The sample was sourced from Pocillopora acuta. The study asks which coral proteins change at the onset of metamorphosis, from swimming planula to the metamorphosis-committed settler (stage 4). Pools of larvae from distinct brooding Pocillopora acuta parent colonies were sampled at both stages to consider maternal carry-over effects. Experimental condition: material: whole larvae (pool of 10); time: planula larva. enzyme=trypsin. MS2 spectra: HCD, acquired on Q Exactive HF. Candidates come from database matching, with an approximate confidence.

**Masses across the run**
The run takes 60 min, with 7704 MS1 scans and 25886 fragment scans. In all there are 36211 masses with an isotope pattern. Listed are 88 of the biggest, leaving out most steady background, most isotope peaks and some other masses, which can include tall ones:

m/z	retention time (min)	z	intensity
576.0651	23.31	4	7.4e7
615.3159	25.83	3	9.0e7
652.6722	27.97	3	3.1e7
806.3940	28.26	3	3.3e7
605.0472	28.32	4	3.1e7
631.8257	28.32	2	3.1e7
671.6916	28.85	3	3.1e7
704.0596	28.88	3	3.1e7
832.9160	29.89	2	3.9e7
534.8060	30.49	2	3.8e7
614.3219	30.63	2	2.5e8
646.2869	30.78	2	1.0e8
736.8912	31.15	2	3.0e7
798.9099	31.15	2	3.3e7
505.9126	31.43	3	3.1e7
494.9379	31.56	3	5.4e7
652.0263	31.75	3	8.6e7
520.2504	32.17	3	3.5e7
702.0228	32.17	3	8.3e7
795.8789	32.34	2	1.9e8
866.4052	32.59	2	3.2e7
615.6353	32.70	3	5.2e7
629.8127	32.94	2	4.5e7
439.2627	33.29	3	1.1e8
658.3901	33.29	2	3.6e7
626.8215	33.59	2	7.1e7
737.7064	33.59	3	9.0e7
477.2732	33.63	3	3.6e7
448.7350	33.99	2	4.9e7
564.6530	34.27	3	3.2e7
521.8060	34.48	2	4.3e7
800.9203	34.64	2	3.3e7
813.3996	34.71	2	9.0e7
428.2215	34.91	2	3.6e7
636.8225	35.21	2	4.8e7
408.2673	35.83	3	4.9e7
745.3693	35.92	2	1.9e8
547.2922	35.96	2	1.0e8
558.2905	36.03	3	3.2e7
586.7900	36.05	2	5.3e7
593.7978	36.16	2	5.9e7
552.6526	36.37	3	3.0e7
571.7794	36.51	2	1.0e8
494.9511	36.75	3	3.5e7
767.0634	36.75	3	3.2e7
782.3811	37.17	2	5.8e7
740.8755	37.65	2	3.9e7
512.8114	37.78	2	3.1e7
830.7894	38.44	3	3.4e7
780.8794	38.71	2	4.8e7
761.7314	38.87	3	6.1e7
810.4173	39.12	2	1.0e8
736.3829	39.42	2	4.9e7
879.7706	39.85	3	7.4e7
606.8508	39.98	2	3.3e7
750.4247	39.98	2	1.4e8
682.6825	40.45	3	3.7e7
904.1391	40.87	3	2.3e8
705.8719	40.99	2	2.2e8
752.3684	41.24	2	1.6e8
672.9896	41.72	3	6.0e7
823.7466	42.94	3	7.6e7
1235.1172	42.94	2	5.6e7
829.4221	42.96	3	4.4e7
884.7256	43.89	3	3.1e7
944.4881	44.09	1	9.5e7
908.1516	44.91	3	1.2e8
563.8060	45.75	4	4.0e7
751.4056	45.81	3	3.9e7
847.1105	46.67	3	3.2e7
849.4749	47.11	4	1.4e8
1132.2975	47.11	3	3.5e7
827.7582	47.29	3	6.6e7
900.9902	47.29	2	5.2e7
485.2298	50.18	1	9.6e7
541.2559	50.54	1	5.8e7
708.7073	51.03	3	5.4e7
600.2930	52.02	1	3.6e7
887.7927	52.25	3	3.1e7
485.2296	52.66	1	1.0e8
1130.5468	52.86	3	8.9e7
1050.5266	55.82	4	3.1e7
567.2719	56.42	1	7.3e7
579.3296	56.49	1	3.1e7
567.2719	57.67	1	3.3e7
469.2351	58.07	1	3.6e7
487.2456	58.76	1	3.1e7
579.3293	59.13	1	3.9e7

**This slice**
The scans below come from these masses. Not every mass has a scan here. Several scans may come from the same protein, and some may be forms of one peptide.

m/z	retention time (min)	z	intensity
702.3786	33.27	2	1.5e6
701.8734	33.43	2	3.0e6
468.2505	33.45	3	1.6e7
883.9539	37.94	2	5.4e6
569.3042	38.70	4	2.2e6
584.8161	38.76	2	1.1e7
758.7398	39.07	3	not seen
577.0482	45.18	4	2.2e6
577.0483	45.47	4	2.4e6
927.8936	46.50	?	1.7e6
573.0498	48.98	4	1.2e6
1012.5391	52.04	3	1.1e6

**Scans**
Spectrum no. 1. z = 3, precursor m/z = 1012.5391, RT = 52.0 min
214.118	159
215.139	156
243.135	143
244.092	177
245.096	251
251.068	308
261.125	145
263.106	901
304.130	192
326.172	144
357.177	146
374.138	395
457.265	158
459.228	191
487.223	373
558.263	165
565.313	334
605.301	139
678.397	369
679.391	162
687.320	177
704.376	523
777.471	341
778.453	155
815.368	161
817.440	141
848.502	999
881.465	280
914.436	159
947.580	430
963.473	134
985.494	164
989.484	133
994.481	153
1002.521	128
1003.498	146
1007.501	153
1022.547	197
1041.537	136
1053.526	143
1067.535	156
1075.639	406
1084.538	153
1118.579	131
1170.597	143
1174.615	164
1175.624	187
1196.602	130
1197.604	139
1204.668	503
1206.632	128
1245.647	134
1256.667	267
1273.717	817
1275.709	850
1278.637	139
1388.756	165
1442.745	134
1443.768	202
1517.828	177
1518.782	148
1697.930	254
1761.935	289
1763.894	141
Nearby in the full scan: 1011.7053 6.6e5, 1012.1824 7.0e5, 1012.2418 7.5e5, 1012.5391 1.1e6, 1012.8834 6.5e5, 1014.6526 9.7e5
Annotated peaks:
565.313 y(5)
678.397 y(6)
777.471 y(7)
848.502 y(8)
947.580 y(9)
1075.639 y(10)
1204.668 y(11)
1275.709 y(12)
1761.935 y(16)
881.465 y(16)++
215.139 b(2)
457.265 b(4)
1273.717 b(11)
1517.828 b(13)
1697.930 y(16)-CH4SO
1067.535 y(19)-H2O++
326.172 b(3)-H2O
1256.667 b(11)-NH3
1170.597 b(21)-NH3++
243.135 int. EL
245.096 int. PM[Oxidation]
357.177 int. EQV
374.138 int. PM[Oxidation]E
487.223 int. PM[Oxidation]EI
558.263 int. PM[Oxidation]EIA
Candidate sequences: {"LTELLKQGQYVPM[Oxidation]EIAEQVAVIYAGVR with an M+1 precursor": "35%", "LTELLKQGQ[Deamidated]YVPM[Oxidation]EIAEQVAVIYAGVR": "25%", "LTELLKQ[Deamidated]GQYVPM[Oxidation]EIAEQVAVIYAGVR": "20%"}
Source protein: ATP synthase subunit alpha (PMEA_00011103, A0AAU9VMV7, Pocillopora meandrina)

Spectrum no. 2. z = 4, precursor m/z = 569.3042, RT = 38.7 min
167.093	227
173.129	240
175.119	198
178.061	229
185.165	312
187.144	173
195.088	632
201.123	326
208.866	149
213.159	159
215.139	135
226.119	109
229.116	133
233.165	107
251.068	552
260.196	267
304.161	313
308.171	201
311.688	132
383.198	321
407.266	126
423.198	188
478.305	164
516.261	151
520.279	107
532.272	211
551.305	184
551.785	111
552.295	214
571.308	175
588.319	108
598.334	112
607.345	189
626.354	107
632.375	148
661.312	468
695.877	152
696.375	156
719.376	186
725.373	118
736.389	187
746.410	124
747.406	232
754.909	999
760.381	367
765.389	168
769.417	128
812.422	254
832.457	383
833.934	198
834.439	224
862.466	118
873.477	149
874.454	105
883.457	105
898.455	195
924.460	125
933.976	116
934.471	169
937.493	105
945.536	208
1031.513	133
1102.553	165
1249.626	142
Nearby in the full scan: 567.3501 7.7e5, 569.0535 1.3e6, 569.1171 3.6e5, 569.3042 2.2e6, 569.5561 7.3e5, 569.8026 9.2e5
Annotated peaks:
260.196 y(2)
407.266 y(3)
478.305 y(4)
607.345 y(5)
736.389 y(6)
883.457 y(7)
754.909 y(13)++
812.422 y(14)++
195.088 b(2)
308.171 b(3)
423.198 b(4)
765.389 b(7)
383.198 b(7)++
695.877 b(13)++
769.417 b(14)++
833.934 b(15)++
898.455 b(16)++
933.976 b(17)++
167.093 a(2)
696.375 b(13)++ M+1
834.439 b(15)++ M+1
934.471 b(17)++ M+1
Candidate sequences: {"GHLDKVDPSRITAFEEAFLK with an M+1 precursor": "99%"}
Source protein: ATP synthase subunit alpha (PMEA_00011103, A0AAU9VMV7, Pocillopora meandrina)

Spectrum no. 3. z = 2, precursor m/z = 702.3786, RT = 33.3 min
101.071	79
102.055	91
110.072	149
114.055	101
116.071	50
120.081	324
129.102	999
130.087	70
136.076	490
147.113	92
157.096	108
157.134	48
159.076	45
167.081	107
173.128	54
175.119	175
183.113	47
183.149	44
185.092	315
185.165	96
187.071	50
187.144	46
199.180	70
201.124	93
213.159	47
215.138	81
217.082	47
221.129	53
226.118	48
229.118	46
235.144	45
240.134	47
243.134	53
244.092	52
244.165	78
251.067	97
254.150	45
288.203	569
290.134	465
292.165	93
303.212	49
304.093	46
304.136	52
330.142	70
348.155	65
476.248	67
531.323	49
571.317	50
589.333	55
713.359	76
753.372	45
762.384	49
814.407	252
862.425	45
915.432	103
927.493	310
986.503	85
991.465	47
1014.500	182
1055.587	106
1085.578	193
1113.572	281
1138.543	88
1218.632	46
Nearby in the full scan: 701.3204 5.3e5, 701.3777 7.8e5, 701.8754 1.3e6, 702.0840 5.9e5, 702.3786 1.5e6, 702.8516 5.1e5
Annotated peaks:
175.119 y(1)
288.203 y(2)
713.359 y(5)
814.407 y(6)
927.493 y(7)
1055.587 y(8)
185.092 b(2)
348.155 b(3)
476.248 b(4)
589.333 b(5)
167.081 b(2)-H2O
330.142 b(3)-H2O
571.317 b(5)-H2O
157.096 a(2)
120.081 immonium F
136.076 immonium Y
Candidate sequences: {"PSYKLTYFDIR with an M+1 precursor": "99%"}
Source protein: Glutathione S-transferase (PMEA_00020781, A0AAU9XD03, Pocillopora meandrina)

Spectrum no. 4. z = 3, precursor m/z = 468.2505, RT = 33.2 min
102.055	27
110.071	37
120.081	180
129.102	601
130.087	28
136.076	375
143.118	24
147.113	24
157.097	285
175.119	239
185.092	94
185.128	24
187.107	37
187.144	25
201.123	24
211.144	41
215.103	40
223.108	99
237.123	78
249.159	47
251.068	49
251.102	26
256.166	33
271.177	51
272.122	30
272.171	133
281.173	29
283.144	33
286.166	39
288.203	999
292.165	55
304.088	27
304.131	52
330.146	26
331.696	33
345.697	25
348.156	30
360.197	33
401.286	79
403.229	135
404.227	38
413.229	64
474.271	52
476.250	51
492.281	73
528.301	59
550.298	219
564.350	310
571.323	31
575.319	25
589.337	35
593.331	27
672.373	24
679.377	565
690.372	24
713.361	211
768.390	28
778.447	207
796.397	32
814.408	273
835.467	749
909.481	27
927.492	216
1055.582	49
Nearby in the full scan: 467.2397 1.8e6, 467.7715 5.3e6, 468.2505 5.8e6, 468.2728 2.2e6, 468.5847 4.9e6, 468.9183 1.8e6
Annotated peaks:
175.119 y(1)
288.203 y(2)
403.229 y(3)
550.298 y(4)
713.361 y(5)
814.408 y(6)
927.492 y(7)
1055.582 y(8)
528.301 y(8)++
185.092 b(2)
348.156 b(3)
476.250 b(4)
589.337 b(5)
345.697 b(6)++
271.177 y(2)-NH3
796.397 y(6)-H2O
909.481 y(7)-H2O
330.146 b(3)-H2O
571.323 b(5)-H2O
286.166 b(5)-H2O++
672.373 b(6)-H2O
157.097 a(2)
223.108 int. SY-CO
251.102 int. SY
292.165 int. YK
492.281 int. SYKL
120.081 immonium F
136.076 immonium Y
Candidate sequences: {"PSYKLTYFDIR": "99%"}
Source protein: Glutathione S-transferase (PMEA_00020781, A0AAU9XD03, Pocillopora meandrina)

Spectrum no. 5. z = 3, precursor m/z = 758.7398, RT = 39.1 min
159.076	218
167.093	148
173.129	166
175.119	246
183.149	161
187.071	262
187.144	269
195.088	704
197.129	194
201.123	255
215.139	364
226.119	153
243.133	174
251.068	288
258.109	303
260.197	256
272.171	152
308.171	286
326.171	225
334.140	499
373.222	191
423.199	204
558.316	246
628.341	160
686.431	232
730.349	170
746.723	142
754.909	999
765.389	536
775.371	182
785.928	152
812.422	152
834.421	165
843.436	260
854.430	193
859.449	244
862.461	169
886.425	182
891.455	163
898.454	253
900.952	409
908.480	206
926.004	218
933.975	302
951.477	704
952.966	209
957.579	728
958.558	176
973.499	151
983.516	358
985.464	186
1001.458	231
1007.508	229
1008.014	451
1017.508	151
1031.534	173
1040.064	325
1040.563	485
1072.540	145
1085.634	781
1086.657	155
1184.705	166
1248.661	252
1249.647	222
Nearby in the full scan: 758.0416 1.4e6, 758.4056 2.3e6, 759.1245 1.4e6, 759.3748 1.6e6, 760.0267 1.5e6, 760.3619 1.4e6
Annotated peaks:
260.197 y(2)
754.909 y(13)++
812.422 y(14)++
926.004 y(16)++
983.516 y(17)++
1040.064 y(18)++
195.088 b(2)
308.171 b(3)
423.199 b(4)
765.389 b(7)
898.454 b(16)++
933.975 b(17)++
1007.508 b(18)++
167.093 a(2)
1008.014 b(18)++ M+1
1040.563 y(18)++ M+1
Candidate sequences: {"GHLDKVDPSRITAFEEAFLK with an M+1 precursor": "90%"}
Source protein: ATP synthase subunit alpha (PMEA_00011103, A0AAU9VMV7, Pocillopora meandrina)

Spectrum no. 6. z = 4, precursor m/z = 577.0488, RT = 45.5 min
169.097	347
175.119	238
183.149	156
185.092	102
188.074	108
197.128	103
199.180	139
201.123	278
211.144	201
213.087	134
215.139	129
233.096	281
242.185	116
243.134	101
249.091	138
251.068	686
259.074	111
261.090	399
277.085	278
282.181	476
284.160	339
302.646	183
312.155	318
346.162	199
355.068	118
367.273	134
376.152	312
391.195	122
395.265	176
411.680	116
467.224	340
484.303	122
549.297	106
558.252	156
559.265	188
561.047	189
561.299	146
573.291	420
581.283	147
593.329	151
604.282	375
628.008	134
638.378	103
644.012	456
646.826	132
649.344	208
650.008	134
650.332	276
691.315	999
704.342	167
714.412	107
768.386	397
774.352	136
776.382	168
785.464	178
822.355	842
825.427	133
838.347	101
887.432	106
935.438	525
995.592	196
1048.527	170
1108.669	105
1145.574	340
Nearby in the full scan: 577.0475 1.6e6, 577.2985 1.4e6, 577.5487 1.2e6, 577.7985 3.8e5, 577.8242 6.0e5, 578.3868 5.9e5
Annotated peaks:
175.119 y(1)
467.224 y(3)
604.282 y(4)
302.646 y(4)++
691.315 y(5)
346.162 y(5)++
822.355 y(6)
411.680 y(6)++
935.438 y(7)
1048.527 y(8)
1145.574 y(9)
573.291 y(9)++
646.826 y(10)++
704.342 y(11)++
768.386 y(12)++
644.012 y(16)+++
277.085 b(2)
376.152 b(3)
213.087 b(2)-CH4SO
259.074 b(2)-H2O
312.155 b(3)-CH4SO
593.329 b(6)-CH4SO
249.091 a(2)
561.047 precursor-CH4SO++++
169.097 int. PA
183.149 int. PL-CO
197.128 int. VP
211.144 int. PL
242.185 int. IK
282.181 int. PAL
391.195 int. KDF
395.265 int. PALI
561.299 precursor-CH4SO++++ M+1
Candidate sequences: {"M[Oxidation]EVPALIKDFPLLMSHYER": "99%"}
Source protein: Glutathione S-transferase (PMEA_00020781, A0AAU9XD03, Pocillopora meandrina)

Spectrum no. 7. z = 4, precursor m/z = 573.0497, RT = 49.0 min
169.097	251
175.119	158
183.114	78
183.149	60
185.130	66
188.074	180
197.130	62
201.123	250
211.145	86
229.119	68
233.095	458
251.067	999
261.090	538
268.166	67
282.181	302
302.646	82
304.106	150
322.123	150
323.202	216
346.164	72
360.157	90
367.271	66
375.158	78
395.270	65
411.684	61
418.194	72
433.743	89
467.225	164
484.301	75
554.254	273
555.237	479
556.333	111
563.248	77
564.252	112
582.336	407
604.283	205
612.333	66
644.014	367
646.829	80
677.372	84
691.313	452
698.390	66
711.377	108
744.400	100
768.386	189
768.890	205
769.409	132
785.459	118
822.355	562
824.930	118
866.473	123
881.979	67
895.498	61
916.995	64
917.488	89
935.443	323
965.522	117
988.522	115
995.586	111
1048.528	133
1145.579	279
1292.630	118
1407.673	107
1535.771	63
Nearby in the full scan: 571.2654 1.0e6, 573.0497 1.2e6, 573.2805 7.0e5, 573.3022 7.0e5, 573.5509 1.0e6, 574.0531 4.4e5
Against scan 6, the neutral mass is about 16.00 Da lighter. Shared peaks include scan 6's y(6), y(6)++, y(7), y(8), y(9), y(10)++, y(12)++ and y(16)+++. Shifted by that mass: that scan's b(2) to 261.090, b(3) to 360.157.
Annotated peaks:
175.119 y(1)
467.225 y(3)
604.283 y(4)
302.646 y(4)++
691.313 y(5)
346.164 y(5)++
822.355 y(6)
411.684 y(6)++
935.443 y(7)
1048.528 y(8)
1145.579 y(9)
1292.630 y(10)
646.829 y(10)++
1407.673 y(11)
1535.771 y(12)
768.386 y(12)++
824.930 y(13)++
916.995 y(15)++
965.522 y(16)++
644.014 y(16)+++
261.090 b(2)
360.157 b(3)
612.333 b(11)-H2O++
233.095 a(2)
169.097 int. PA
183.149 int. PL-CO
185.130 int. AL
197.130 int. VP
201.123 int. EV-CO
211.145 int. PL
229.119 int. EV
268.166 int. VPA
282.181 int. PAL
768.890 y(12)++ M+1
Candidate sequences: {"MEVPALIKDFPLLMSHYER": "99%"}
Source protein: Glutathione S-transferase (PMEA_00020781, A0AAU9XD03, Pocillopora meandrina)

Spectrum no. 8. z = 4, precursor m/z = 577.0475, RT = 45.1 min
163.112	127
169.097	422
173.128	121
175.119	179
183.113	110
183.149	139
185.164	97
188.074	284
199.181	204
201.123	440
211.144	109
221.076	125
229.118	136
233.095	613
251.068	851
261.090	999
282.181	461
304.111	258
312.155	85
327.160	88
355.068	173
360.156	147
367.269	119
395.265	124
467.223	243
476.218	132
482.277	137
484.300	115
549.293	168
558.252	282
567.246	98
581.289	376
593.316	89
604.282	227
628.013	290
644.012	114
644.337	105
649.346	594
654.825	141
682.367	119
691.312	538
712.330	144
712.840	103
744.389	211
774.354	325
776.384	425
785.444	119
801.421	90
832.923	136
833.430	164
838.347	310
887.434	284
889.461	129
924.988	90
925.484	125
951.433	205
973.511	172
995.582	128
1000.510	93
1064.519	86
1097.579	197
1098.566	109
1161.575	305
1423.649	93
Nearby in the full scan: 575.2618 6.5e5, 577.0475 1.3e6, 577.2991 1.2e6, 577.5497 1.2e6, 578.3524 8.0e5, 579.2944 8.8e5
The same precursor as scan 6 and at about the same time. A modification may sit on another residue here, which would move the fragments between the two sites. Shared peaks include that scan's y(1), y(3), y(4) and y(5).
Annotated peaks:
175.119 y(1)
467.223 y(3)
604.282 y(4)
691.312 y(5)
838.347 y(6)
951.433 y(7)
476.218 y(7)++
1064.519 y(8)
1161.575 y(9)
581.289 y(9)++
654.825 y(10)++
1423.649 y(11)
712.330 y(11)++
776.384 y(12)++
832.923 y(13)++
889.461 y(14)++
593.316 y(14)+++
924.988 y(15)++
973.511 y(16)++
649.346 y(16)+++
682.367 y(17)+++
261.090 b(2)
360.156 b(3)
774.354 y(6)-CH4SO
887.434 y(7)-CH4SO
1097.579 y(9)-CH4SO
549.293 y(9)-CH4SO++
744.389 y(12)-CH4SO++
233.095 a(2)
169.097 int. PA
183.149 int. PL-CO
201.123 int. EV-CO
211.144 int. PL
229.118 int. EV
282.181 int. PAL
395.265 int. PALI
833.430 y(13)++ M+1
925.484 y(15)++ M+1
Candidate sequences: {"MEVPALIKDFPLLM[Oxidation]SHYER": "99%"}
Source protein: Glutathione S-transferase (PMEA_00020781, A0AAU9XD03, Pocillopora meandrina)

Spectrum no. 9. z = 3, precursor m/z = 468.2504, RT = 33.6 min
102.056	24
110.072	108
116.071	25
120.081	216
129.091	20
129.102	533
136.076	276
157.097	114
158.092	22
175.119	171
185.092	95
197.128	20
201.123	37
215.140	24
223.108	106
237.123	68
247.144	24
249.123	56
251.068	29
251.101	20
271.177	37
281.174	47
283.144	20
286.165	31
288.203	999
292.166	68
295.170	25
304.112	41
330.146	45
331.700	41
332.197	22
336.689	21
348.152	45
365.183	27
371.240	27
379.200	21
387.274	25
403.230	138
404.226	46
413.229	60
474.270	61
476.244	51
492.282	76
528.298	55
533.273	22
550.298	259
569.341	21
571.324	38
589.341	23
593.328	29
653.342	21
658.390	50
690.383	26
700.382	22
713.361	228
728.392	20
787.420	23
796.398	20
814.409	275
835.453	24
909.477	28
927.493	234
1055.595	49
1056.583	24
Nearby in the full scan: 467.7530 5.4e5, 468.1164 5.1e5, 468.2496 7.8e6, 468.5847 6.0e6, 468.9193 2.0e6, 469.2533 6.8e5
Same precursor as scan 4 and at about the same time. Recurring here: scan 4's y(2), y(3), y(4), y(5), y(6), y(7), y(8) and y(8)++.
Annotated peaks:
175.119 y(1)
288.203 y(2)
403.230 y(3)
550.298 y(4)
713.361 y(5)
814.409 y(6)
927.493 y(7)
1055.595 y(8)
528.298 y(8)++
653.342 y(10)++
185.092 b(2)
348.152 b(3)
476.244 b(4)
589.341 b(5)
295.170 b(5)++
690.383 b(6)
158.092 y(1)-NH3
271.177 y(2)-NH3
533.273 y(4)-NH3
796.398 y(6)-H2O
909.477 y(7)-H2O
330.146 b(3)-H2O
571.324 b(5)-H2O
286.165 b(5)-H2O++
336.689 b(6)-H2O++
157.097 a(2)
197.128 int. LT-H2O
215.140 int. LT
223.108 int. SY-CO
251.101 int. SY
292.166 int. YK
379.200 int. SYK
492.282 int. SYKL
120.081 immonium F
136.076 immonium Y
Candidate sequences: {"PSYKLTYFDIR": "99%"}
Source protein: Glutathione S-transferase (PMEA_00020781, A0AAU9XD03, Pocillopora meandrina)

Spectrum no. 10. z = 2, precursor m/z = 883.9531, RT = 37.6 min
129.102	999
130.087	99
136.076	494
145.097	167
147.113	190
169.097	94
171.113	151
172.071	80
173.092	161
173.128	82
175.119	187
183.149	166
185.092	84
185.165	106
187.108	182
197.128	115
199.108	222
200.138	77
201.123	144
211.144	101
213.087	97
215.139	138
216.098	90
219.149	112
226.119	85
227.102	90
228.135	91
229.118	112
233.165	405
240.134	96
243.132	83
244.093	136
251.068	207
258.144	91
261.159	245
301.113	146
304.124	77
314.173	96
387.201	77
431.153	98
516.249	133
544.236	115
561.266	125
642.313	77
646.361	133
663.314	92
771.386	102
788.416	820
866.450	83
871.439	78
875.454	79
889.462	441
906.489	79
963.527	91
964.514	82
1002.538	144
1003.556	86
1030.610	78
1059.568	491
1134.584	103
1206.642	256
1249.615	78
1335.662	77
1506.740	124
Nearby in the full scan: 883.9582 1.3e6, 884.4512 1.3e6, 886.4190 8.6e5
Annotated peaks:
147.113 y(1)
788.416 y(7)
889.462 y(8)
1002.538 y(9)
1059.568 y(10)
1206.642 y(11)
1506.740 y(14)
261.159 b(2)
561.266 b(5)
129.102 y(1)-H2O
130.087 y(1)-NH3
258.144 y(2)-H2O
771.386 y(7)-NH3
544.236 b(5)-NH3
233.165 a(2)
301.113 int. GNE
Candidate sequences: {"FLGNEFGLTPSTNLEK": "99%"}
Source protein: Glutathione S-transferase (PMEA_00020781, A0AAU9XD03, Pocillopora meandrina)

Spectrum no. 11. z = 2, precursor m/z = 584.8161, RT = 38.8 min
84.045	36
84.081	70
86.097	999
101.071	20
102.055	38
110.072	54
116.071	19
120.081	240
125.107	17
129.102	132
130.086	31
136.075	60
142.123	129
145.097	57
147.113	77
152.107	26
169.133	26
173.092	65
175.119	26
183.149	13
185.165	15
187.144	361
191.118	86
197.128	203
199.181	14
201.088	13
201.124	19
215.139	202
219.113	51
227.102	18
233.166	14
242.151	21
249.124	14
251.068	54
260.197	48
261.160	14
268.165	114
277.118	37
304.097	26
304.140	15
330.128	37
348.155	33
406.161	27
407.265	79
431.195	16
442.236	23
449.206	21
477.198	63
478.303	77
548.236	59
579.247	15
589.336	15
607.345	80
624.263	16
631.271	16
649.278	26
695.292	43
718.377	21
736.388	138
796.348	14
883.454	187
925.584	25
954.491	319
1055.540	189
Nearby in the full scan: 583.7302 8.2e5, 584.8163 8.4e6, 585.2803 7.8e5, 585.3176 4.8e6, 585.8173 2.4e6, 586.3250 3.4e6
Annotated peaks:
147.113 y(1)
260.197 y(2)
407.265 y(3)
478.303 y(4)
607.345 y(5)
736.388 y(6)
883.454 y(7)
442.236 y(7)++
954.491 y(8)
1055.540 y(9)
215.139 b(2)
129.102 y(1)-H2O
130.086 y(1)-NH3
589.336 y(5)-H2O
718.377 y(6)-H2O
197.128 b(2)-H2O
268.165 b(3)-H2O
187.144 a(2)
145.097 int. TA-CO
173.092 int. TA
191.118 int. AF-CO
201.088 int. EA
219.113 int. AF
233.166 int. FL-CO
249.124 int. FE-CO
261.160 int. FL
277.118 int. FE
330.128 int. EEA
348.155 int. AFE
406.161 int. FEE
449.206 int. TAFE
477.198 int. AFEE
84.045 immonium E-H2O
84.081 immonium K-NH3
86.097 immonium L/I
102.055 immonium E
120.081 immonium F
Candidate sequences: {"ITAFEEAFLK": "99%"}
Source protein: ATP synthase subunit alpha (PMEA_00011103, A0AAU9VMV7, Pocillopora meandrina)

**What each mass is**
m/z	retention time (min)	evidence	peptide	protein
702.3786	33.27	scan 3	PSYKLTYFDIR with an M+1 precursor	Glutathione S-transferase (A0AAU9XD03)
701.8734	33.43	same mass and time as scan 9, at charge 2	PSYKLTYFDIR	Glutathione S-transferase (A0AAU9XD03)
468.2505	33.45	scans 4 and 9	PSYKLTYFDIR	Glutathione S-transferase (A0AAU9XD03)
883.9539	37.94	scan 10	FLGNEFGLTPSTNLEK	Glutathione S-transferase (A0AAU9XD03)
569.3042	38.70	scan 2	GHLDKVDPSRITAFEEAFLK with an M+1 precursor	ATP synthase subunit alpha (A0AAU9VMV7)
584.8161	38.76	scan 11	ITAFEEAFLK	ATP synthase subunit alpha (A0AAU9VMV7)
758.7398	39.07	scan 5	GHLDKVDPSRITAFEEAFLK with an M+1 precursor	ATP synthase subunit alpha (A0AAU9VMV7)
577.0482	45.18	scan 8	MEVPALIKDFPLLM[Oxidation]SHYER	Glutathione S-transferase (A0AAU9XD03)
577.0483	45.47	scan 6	M[Oxidation]EVPALIKDFPLLMSHYER	Glutathione S-transferase (A0AAU9XD03)
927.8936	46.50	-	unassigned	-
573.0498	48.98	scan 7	MEVPALIKDFPLLMSHYER	Glutathione S-transferase (A0AAU9XD03)
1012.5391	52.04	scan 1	LTELLKQGQYVPM[Oxidation]EIAEQVAVIYAGVR with an M+1 precursor (modification uncertain)	ATP synthase subunit alpha (A0AAU9VMV7)

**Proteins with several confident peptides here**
- Scans 1, 2, 5 and 11: 3 peptides of ATP synthase subunit alpha (PMEA_00011103, A0AAU9VMV7, Pocillopora meandrina). These scans cover residues 467-513 of its 552 residues.
- Scans 3, 4, 6, 7, 8, 9 and 10: 3 peptides of Glutathione S-transferase (PMEA_00020781, A0AAU9XD03, Pocillopora meandrina). These scans cover residues 2-12, 72-87 and 173-191 of its 210 residues.